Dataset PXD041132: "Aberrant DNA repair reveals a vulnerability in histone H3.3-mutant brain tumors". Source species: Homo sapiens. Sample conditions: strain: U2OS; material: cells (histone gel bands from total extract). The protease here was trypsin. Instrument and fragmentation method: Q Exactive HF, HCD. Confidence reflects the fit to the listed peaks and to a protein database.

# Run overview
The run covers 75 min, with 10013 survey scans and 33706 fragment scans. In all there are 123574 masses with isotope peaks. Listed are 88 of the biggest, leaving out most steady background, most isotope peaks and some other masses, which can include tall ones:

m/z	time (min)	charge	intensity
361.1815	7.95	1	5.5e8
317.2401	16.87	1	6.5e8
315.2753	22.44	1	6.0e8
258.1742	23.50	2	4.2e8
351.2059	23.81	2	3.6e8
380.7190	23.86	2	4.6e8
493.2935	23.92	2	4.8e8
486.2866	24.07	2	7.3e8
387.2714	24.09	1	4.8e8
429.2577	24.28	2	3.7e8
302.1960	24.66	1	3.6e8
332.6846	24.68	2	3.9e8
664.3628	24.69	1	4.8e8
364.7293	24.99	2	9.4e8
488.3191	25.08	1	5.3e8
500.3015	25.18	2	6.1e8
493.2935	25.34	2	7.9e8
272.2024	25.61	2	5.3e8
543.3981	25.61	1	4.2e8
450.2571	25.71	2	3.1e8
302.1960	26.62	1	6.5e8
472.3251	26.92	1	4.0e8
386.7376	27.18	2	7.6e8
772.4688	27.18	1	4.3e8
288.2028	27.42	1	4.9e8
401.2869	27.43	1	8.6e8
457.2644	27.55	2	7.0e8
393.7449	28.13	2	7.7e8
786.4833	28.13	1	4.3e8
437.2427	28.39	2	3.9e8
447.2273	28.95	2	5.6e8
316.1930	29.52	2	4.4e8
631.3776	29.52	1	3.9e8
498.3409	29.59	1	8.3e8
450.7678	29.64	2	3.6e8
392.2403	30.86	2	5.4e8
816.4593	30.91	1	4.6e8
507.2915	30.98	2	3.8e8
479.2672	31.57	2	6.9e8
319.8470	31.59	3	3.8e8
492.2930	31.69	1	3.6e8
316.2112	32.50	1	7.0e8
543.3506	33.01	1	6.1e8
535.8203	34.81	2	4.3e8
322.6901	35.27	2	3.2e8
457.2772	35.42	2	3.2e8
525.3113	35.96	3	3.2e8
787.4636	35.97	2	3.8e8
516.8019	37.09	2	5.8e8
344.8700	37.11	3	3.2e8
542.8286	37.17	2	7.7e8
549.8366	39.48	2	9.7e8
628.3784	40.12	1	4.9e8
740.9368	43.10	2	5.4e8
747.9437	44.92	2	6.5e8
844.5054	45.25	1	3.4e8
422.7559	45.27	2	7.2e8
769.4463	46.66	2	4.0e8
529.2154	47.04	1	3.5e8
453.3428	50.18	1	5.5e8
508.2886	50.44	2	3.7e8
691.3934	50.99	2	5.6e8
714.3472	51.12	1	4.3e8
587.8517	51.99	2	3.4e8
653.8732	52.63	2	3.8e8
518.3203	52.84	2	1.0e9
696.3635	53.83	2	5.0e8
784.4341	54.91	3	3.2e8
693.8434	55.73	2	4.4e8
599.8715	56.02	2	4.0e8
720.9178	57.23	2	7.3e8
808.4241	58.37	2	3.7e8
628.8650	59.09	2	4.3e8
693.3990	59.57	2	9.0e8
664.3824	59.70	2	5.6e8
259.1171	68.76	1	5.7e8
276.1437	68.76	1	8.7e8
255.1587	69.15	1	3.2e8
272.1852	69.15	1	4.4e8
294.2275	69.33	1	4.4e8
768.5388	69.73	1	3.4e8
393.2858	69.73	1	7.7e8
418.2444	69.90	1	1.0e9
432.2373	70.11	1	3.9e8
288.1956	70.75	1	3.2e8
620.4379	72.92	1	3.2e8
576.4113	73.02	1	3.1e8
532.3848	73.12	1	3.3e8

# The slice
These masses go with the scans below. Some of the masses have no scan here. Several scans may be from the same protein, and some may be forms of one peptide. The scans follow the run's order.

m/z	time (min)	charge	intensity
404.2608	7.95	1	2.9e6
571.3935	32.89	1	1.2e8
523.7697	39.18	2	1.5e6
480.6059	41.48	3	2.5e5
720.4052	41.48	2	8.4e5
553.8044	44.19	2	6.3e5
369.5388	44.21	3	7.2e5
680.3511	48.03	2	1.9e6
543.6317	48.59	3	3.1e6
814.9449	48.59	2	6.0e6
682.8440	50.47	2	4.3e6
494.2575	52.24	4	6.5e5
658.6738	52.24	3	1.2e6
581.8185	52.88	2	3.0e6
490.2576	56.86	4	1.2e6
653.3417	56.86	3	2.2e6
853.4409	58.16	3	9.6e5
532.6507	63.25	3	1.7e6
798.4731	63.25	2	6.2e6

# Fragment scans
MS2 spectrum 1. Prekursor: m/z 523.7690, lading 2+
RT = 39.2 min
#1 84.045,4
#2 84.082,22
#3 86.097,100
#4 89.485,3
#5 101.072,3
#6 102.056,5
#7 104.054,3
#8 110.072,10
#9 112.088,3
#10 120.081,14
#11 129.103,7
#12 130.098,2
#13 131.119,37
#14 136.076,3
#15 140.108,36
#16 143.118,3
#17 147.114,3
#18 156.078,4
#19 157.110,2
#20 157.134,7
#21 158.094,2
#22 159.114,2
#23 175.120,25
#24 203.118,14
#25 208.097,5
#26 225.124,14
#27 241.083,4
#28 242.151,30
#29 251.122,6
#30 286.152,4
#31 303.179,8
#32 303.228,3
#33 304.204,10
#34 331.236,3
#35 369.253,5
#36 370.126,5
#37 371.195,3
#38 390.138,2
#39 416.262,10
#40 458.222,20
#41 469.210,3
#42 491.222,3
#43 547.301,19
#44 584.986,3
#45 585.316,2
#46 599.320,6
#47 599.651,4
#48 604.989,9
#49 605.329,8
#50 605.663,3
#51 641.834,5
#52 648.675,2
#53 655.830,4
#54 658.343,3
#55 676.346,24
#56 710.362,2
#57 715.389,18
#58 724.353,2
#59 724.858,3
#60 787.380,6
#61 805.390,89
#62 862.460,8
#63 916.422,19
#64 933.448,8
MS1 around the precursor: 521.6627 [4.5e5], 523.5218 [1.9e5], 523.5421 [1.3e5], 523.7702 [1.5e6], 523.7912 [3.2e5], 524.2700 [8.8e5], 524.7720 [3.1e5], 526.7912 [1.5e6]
ID: LQEEMLQR [99%]
Peak identities:
84.045 → immonium E-H2O
86.097 → immonium L/I
101.072 → immonium Q
102.056 → immonium E
104.054 → immonium M
112.088 → immonium R-NH3
157.110 → y1-H2O
158.094 → y1-NH3
175.120 → y1
225.124 → b2-NH3
242.151 → b2
286.152 → y2-NH3
303.179 → y2
371.195 → b3
416.262 → y3
458.222 → y7-H2O++
547.301 → y4
676.346 → y5
787.380 → y6-H2O
805.390 → y6
916.422 → y7-NH3
933.448 → y7

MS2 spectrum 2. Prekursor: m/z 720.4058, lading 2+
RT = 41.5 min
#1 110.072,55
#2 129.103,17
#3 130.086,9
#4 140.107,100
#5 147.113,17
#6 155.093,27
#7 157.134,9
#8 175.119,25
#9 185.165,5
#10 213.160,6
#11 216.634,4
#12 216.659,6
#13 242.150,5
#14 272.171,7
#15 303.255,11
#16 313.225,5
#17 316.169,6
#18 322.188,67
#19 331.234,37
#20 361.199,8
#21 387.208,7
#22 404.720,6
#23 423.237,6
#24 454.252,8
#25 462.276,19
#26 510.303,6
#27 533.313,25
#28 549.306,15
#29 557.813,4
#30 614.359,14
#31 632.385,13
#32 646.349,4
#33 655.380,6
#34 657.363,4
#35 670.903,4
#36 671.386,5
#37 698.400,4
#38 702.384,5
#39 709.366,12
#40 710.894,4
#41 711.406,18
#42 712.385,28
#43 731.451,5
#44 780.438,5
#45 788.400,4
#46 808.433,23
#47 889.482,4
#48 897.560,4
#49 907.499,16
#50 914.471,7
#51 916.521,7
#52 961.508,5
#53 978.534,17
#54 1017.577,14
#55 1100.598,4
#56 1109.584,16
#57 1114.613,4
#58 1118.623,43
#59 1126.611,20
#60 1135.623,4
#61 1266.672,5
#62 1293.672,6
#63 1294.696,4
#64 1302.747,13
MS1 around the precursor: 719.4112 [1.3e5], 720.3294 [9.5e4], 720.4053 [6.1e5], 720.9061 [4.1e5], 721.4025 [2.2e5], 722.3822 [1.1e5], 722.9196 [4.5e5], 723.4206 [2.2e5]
ID: HK(+56.03)TTGQVVAMK(+56.03)K [90%]
Peak identities:
110.072 → immonium H
129.103 → y1-H2O
130.086 → y1-NH3
147.113 → y1
313.225 → y2-H2O
316.169 → int(MK(+56.03))
322.188 → b2
331.234 → y2
387.208 → int(AMK(+56.03))
404.720 → b7++
423.237 → b3
454.252 → b8++
462.276 → y3
533.313 → y4
632.385 → y5
709.366 → b6
711.406 → prec-H2O++
731.451 → y6
780.438 → a7
808.433 → b7
889.482 → b8-H2O
907.499 → b8
916.521 → y8
961.508 → b9-NH3
978.534 → b9
1017.577 → y9
1109.584 → b10
1118.623 → y10
1302.747 → y11

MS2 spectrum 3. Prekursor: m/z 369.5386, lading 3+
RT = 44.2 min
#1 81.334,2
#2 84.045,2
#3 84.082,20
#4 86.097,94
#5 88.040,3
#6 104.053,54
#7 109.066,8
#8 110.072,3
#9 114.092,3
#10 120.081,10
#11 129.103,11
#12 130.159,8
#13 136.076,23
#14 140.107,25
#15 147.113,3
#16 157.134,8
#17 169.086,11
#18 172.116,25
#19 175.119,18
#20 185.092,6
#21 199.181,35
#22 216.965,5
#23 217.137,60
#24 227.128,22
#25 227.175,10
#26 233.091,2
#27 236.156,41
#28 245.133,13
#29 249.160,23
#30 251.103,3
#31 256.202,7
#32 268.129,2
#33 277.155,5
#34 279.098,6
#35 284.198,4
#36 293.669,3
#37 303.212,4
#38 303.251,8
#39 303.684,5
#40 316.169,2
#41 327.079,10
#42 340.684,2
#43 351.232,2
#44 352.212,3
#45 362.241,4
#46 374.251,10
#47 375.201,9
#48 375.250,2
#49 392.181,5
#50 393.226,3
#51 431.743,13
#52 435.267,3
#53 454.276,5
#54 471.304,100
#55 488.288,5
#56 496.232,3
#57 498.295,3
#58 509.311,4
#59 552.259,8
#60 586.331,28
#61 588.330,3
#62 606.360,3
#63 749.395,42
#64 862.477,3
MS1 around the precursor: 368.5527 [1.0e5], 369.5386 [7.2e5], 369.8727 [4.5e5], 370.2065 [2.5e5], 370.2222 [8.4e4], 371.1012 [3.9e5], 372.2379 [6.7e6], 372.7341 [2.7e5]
ID: MLIYDPAKR [99%]
Peak identities:
84.082 → immonium K-NH3
86.097 → immonium L/I
88.040 → immonium D
104.053 → immonium M
136.076 → immonium Y
175.119 → y1
199.181 → int(LI-CO)
217.137 → a2
227.175 → int(LI)
236.156 → y4++
245.133 → b2
249.160 → int(IY-CO)
251.103 → int(YD-CO)
277.155 → int(IY)
279.098 → int(YD)
293.669 → y5++
303.212 → y2
374.251 → y3
375.201 → y6++
392.181 → int(IYD)
431.743 → y7++
454.276 → y4-NH3
471.304 → y4
488.288 → y8++
586.331 → y5
749.395 → y6
862.477 → y7

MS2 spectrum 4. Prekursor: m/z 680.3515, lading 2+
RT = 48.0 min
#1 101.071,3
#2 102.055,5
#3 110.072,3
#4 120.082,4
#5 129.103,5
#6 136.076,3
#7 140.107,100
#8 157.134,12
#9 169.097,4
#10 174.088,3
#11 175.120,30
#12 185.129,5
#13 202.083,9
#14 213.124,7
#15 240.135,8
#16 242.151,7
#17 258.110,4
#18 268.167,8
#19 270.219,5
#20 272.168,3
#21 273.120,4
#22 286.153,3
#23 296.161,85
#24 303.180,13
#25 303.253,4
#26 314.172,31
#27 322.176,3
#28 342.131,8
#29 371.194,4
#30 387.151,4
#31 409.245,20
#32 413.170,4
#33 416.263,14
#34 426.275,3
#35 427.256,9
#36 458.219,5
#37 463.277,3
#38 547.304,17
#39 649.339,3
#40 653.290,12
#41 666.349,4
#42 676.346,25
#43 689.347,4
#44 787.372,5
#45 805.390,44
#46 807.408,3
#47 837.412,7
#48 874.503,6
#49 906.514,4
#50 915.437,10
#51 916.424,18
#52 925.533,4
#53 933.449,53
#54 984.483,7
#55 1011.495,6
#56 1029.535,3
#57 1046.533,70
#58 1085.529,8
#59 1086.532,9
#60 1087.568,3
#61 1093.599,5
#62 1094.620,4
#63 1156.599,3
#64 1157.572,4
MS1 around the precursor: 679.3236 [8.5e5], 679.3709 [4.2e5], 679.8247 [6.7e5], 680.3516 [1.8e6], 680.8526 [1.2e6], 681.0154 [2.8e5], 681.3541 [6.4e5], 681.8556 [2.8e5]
Compared with scan 1, this peptide measures about 313.16 Da heavier. Recurring here: that scan's y1, y2, y3, y4, y5, y6 and y7.
ID: EK(+56.03)LQEEMLQR [90%]
Peak identities:
101.071 → immonium Q
102.055 → a1
175.120 → y1
242.151 → int(LQ)
258.110 → int(QE)
286.153 → y2-NH3
296.161 → b2-H2O
303.180 → y2
314.172 → b2
371.194 → int(LQE)
387.151 → int(QEE)
409.245 → b3-H2O
416.263 → y3
426.275 → int(K(+56.03)LQ)
427.256 → b3
458.219 → y7-H2O++
547.304 → y4
666.349 → b5-H2O
676.346 → y5
787.372 → y6-H2O
805.390 → y6
915.437 → y7-H2O
916.424 → y7-NH3
933.449 → y7
1046.533 → y8

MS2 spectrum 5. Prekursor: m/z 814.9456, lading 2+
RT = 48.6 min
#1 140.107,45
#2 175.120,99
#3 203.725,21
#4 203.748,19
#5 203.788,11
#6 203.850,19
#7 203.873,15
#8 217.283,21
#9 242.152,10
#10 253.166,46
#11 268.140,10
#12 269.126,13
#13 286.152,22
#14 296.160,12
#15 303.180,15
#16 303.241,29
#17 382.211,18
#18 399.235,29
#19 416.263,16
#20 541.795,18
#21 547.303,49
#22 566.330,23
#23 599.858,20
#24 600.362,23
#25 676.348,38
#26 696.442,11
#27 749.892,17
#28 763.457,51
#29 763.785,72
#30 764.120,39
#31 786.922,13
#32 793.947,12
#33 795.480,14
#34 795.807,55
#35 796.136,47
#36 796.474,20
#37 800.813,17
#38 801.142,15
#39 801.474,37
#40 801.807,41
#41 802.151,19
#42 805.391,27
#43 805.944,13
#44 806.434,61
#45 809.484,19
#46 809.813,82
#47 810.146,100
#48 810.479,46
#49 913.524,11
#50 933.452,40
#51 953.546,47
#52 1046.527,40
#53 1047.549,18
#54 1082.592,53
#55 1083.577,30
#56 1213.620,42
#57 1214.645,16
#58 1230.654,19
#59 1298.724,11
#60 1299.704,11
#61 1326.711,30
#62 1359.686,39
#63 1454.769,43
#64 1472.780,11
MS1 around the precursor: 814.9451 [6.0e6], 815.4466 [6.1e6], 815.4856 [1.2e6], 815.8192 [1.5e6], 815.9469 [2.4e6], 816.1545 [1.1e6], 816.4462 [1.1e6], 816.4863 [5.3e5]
Relative to scan 4, this peptide measures about 269.19 Da heavier. Recurring here: scan 4's y1, y2, y3, y4, y5, y6, y7 and y8. Shifted by that mass: scan 4's b3 to 696.442 (b5 here).
ID: LREK(+56.03)LQEEMLQR [90%]
Peak identities:
175.120 → y1
242.152 → int(LQ)
253.166 → b2-NH3
286.152 → y2-NH3
303.180 → y2
382.211 → b3-NH3
399.235 → b3
416.263 → y3
541.795 → b8++
547.303 → y4
566.330 → b4-NH3
676.348 → y5
696.442 → b5
749.892 → y11-NH3++
805.391 → y6
805.944 → prec-H2O++
806.434 → prec-NH3++
933.452 → y7
953.546 → b7
1046.527 → y8
1082.592 → b8
1213.620 → b9
1230.654 → y9
1298.724 → a10
1326.711 → b10
1359.686 → y10
1454.769 → b11

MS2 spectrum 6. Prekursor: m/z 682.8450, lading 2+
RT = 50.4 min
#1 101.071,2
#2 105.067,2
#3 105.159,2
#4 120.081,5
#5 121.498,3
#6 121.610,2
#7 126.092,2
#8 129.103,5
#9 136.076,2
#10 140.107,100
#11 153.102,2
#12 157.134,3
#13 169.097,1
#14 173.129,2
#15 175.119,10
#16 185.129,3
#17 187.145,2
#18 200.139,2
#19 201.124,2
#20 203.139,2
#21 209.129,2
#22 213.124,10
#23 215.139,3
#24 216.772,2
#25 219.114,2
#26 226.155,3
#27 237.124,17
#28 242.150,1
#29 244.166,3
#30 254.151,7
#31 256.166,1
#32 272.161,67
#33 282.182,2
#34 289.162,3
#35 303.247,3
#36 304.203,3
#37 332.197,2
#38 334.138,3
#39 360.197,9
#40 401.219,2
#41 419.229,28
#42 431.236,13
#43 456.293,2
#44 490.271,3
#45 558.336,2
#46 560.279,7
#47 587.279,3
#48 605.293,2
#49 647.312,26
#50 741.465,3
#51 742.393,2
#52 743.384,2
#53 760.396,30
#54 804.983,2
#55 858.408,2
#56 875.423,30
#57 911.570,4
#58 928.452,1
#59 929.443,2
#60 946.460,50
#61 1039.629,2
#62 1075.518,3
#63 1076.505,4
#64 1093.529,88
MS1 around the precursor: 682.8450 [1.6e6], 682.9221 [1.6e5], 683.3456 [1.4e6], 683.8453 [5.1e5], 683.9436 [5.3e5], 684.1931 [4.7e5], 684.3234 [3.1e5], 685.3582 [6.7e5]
ID: SK(+56.03)FADLSEAANR [90%]
Peak identities:
120.081 → immonium F
173.129 → int(LS-CO)
175.119 → y1
201.124 → int(LS)
219.114 → int(FA)
244.166 → a2
254.151 → b2-H2O
272.161 → b2
289.162 → y2
304.203 → int(K(+56.03)F-CO)
332.197 → int(K(+56.03)F)
334.138 → int(FAD)
360.197 → y3
401.219 → b3-H2O
419.229 → b3
431.236 → y4
490.271 → b4
560.279 → y5
587.279 → b5-H2O
605.293 → b5
647.312 → y6
760.396 → y7
875.423 → y8
928.452 → y9-H2O
946.460 → y9
1075.518 → y10-H2O
1093.529 → y10

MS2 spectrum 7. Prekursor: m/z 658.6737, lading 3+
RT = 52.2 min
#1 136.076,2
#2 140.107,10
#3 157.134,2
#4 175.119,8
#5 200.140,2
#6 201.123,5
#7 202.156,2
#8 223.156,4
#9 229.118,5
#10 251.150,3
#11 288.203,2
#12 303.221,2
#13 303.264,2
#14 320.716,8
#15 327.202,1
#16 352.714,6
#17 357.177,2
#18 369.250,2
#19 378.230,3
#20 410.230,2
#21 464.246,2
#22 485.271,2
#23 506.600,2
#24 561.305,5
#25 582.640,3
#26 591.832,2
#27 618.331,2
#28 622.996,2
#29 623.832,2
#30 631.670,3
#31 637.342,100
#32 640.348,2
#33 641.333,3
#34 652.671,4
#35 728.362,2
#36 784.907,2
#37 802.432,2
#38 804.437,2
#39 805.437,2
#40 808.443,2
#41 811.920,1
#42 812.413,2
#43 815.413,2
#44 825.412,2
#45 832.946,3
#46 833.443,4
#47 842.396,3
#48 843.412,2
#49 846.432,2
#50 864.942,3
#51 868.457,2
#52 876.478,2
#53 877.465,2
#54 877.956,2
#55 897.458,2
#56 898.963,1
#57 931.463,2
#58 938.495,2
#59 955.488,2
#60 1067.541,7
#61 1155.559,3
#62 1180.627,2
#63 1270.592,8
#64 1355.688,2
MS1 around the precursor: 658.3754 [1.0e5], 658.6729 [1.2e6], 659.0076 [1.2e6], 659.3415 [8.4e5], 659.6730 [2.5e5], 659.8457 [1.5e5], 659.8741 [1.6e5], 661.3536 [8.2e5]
ID: VEVERDNLAEDIM(+15.99)RLR [99%]
Peak identities:
175.119 → y1
201.123 → a2
229.118 → b2
288.203 → y2
320.716 → y5-CH4SO++
352.714 → y5++
378.230 → y6-CH4SO++
410.230 → y6++
582.640 → y14+++
591.832 → y10-CH4SO++
623.832 → y10++
637.342 → prec-CH4SO+++
652.671 → prec-H2O+++
728.362 → b6
802.432 → y6-NH3
815.413 → y13-NH3++
842.396 → b7
864.942 → y14-NH3++
931.463 → y7-NH3
955.488 → b8
1155.559 → b10
1270.592 → b11

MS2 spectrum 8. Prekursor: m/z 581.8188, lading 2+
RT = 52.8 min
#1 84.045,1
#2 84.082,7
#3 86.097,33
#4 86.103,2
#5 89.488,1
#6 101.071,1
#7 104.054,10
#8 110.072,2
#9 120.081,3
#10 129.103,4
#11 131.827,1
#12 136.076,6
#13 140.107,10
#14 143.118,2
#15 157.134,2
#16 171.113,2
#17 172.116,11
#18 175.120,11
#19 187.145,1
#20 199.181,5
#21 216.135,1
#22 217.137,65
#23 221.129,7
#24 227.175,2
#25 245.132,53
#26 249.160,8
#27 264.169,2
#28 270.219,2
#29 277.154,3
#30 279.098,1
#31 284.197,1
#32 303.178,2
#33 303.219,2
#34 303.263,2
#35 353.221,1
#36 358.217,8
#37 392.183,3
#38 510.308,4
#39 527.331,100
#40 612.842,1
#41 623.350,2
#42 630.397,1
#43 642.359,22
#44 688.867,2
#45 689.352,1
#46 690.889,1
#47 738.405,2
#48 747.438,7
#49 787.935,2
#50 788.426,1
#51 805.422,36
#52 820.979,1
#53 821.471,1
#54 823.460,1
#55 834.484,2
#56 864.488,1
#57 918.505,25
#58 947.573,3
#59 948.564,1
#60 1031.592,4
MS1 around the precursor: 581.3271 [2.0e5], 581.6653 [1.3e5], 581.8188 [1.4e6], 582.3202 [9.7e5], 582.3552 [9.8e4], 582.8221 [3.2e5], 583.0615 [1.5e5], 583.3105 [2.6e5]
Relative to scan 3, this peptide measures about 56.03 Da heavier. The peaks in common include scan 3's b2 and y1. Moved by the same mass, divided by the ion's charge: scan 3's y4 to 527.331, y4++ to 264.169, y5 to 642.359, y6 to 805.422, y7 to 918.505.
ID: MLIYDPAK(+56.03)R [90%]
Peak identities:
86.097 → immonium L/I
104.054 → immonium M
136.076 → immonium Y
175.120 → y1
199.181 → int(LI-CO)
217.137 → a2
227.175 → int(LI)
245.132 → b2
249.160 → int(IY-CO)
264.169 → y4++
277.154 → int(IY)
279.098 → int(YD)
353.221 → int(PAK(+56.03))
358.217 → b3
392.183 → int(IYD)
510.308 → y4-NH3
527.331 → y4
642.359 → y5
805.422 → y6
918.505 → y7
1031.592 → y8

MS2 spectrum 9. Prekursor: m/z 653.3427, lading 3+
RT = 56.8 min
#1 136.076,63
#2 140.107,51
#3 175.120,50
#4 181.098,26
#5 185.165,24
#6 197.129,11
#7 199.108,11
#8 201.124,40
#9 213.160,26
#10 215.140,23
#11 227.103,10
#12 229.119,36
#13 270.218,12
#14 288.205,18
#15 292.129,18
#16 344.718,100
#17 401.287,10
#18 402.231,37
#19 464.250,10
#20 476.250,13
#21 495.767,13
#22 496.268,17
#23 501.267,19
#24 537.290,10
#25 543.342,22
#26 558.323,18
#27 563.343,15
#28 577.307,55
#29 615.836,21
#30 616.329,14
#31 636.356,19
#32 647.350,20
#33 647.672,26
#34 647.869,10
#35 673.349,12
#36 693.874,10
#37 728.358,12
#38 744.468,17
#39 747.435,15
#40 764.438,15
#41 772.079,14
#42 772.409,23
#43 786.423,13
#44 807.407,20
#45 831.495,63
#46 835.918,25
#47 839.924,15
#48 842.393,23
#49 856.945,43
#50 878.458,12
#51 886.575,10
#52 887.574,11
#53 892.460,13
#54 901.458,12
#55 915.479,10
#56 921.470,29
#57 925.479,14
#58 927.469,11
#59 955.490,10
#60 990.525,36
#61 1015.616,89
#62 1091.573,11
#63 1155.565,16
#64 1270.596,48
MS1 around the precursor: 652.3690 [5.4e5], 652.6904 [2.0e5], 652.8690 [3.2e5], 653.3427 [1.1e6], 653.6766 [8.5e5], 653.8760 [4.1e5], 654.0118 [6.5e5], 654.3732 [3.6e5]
Against scan 7, this peptide measures about 15.99 Da lighter. Shared peaks include scan 7's b2, b6, b7, b8, b10, b11, y1 and y2. Shifted by that mass, divided by the ion's charge: that scan's y5++ to 344.718, y6++ to 402.231, y10++ to 615.836, y14+++ to 577.307.
ID: VEVERDNLAEDIMRLR [99%]
Peak identities:
175.120 → y1
201.124 → a2
229.119 → b2
288.205 → y2
344.718 → y5++
402.231 → y6++
558.323 → y4-NH3
577.307 → y14+++
615.836 → y10++
647.672 → prec-NH3+++
673.349 → y11++
728.358 → b6
786.423 → y6-NH3
807.407 → y13-NH3++
835.918 → b14++
842.393 → b7
856.945 → y14-NH3++
892.460 → b15++
915.479 → y7-NH3
921.470 → y15-NH3++
955.490 → b8
1155.565 → b10
1270.596 → b11

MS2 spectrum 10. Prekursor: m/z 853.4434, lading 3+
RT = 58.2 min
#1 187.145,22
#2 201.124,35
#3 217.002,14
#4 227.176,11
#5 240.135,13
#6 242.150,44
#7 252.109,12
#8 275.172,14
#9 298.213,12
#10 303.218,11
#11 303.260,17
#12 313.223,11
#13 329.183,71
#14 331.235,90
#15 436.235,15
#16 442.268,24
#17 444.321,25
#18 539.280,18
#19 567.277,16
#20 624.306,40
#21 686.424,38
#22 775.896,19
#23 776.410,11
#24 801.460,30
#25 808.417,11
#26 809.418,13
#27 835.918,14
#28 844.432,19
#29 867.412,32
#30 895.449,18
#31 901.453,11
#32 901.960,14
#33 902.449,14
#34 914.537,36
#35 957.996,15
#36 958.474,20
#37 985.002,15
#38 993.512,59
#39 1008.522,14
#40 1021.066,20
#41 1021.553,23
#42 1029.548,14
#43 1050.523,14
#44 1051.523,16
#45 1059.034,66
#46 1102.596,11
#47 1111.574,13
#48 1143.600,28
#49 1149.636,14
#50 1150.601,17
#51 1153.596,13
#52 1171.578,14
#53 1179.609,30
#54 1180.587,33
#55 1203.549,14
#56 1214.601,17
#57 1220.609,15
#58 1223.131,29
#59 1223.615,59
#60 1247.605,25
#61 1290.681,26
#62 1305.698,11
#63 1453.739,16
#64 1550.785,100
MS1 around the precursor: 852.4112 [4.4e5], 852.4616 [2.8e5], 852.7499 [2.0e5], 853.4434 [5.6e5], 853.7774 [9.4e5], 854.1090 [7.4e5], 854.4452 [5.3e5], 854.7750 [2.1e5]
ID: ISGK(+56.03)MALNHPYFNDLDNQIK(+56.03)K [85%] / something unlisted [15%]
Peak identities:
201.124 → b2
240.135 → b3-H2O
242.150 → int(GK(+56.03))
252.109 → int(NH)
298.213 → int(IK(+56.03))
313.223 → y2-H2O
329.183 → int(SGK(+56.03))
331.235 → y2
436.235 → b8++
442.268 → b4
444.321 → y3
686.424 → y5
775.896 → y12++
801.460 → y6
835.918 → y13-NH3++
844.432 → y13++
901.453 → y14++
901.960 → y14++ isotope
914.537 → y7
957.996 → y15++
985.002 → y16-NH3++
993.512 → y16++
1008.522 → b9
1029.548 → y8
1050.523 → y17-NH3++
1059.034 → y17++
1143.600 → y9
1179.609 → y19++
1214.601 → y20-NH3++
1223.131 → y20++
1290.681 → y10
1453.739 → y11
1550.785 → y12

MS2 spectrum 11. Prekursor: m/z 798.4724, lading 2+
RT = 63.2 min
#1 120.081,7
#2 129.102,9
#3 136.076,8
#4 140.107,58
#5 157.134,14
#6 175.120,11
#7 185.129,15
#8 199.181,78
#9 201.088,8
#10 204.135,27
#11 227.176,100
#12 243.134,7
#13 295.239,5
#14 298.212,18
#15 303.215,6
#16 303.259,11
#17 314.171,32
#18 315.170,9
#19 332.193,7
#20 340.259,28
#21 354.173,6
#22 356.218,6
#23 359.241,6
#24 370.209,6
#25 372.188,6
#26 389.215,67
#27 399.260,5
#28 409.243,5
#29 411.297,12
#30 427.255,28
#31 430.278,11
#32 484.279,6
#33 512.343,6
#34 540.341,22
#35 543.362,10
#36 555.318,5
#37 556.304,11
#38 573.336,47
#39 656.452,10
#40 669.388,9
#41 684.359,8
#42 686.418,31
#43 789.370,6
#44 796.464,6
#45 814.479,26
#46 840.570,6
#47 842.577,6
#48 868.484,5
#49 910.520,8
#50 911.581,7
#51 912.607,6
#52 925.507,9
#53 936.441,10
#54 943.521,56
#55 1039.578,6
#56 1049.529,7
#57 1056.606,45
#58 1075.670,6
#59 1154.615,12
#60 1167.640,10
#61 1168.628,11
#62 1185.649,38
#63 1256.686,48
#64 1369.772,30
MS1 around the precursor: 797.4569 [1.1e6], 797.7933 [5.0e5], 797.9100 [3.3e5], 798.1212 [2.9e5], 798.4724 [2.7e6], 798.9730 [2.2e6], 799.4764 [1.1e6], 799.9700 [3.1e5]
ID: ILLAELEQLK(+56.03)GQGK [90%]
Peak identities:
129.102 → y1-H2O
157.134 → int(LA-CO)
185.129 → int(LA)
199.181 → a2
201.088 → int(AE)
204.135 → y2
227.176 → b2
243.134 → int(EL)
298.212 → int(LK(+56.03))
314.171 → int(LAE)
315.170 → y3-NH3
332.193 → y3
340.259 → b3
370.209 → int(K(+56.03)GQ)
372.188 → y4-NH3
389.215 → y4
411.297 → b4
427.255 → int(LLAE)
484.279 → int(LEQL)
512.343 → a5
540.341 → b5
555.318 → int(EQLK(+56.03))
556.304 → y5-NH3
573.336 → y5
669.388 → y6-NH3
686.418 → y6
814.479 → y7
910.520 → b8
925.507 → y8-H2O
943.521 → y8
1039.578 → y9-NH3
1056.606 → y9
1167.640 → y10-H2O
1168.628 → y10-NH3
1185.649 → y10
1256.686 → y11
1369.772 → y12

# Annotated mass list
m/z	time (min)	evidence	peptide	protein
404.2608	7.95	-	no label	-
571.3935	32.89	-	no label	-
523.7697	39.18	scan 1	LQEEMLQR	VIM
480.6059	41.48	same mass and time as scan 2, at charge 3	HK(+56.03)TTGQVVAMK(+56.03)K	CDK1
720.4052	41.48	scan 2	HK(+56.03)TTGQVVAMK(+56.03)K	CDK1
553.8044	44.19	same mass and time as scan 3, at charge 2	MLIYDPAKR	CDK1
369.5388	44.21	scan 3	MLIYDPAKR	CDK1
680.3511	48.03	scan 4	EK(+56.03)LQEEMLQR	VIM
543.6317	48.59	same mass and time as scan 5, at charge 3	LREK(+56.03)LQEEMLQR	VIM
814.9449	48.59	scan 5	LREK(+56.03)LQEEMLQR	VIM
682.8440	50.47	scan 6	SK(+56.03)FADLSEAANR	VIM
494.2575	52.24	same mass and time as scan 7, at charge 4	VEVERDNLAEDIM(+15.99)RLR	VIM
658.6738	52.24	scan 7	VEVERDNLAEDIM(+15.99)RLR	VIM
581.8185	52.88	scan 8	MLIYDPAK(+56.03)R	CDK1
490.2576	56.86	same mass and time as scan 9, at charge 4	VEVERDNLAEDIMRLR	VIM
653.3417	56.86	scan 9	VEVERDNLAEDIMRLR	VIM
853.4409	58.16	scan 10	ISGK(+56.03)MALNHPYFNDLDNQIK(+56.03)K	CDK1
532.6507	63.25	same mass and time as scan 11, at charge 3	ILLAELEQLK(+56.03)GQGK	VIM
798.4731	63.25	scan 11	ILLAELEQLK(+56.03)GQGK	VIM

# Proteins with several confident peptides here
- Scans 1, 4, 5, 6, 7, 9 and 11: 6 peptides of Vimentin (VIM, P08670). These scans cover residues 130-143, 171-196 and 293-304 of its 466 residues.
- Scans 2, 3, 8 and 10: 3 peptides of Cyclin-dependent kinase 1 (CDK1, P06493). These scans cover residues 23-34 and 267-296 of its 297 residues.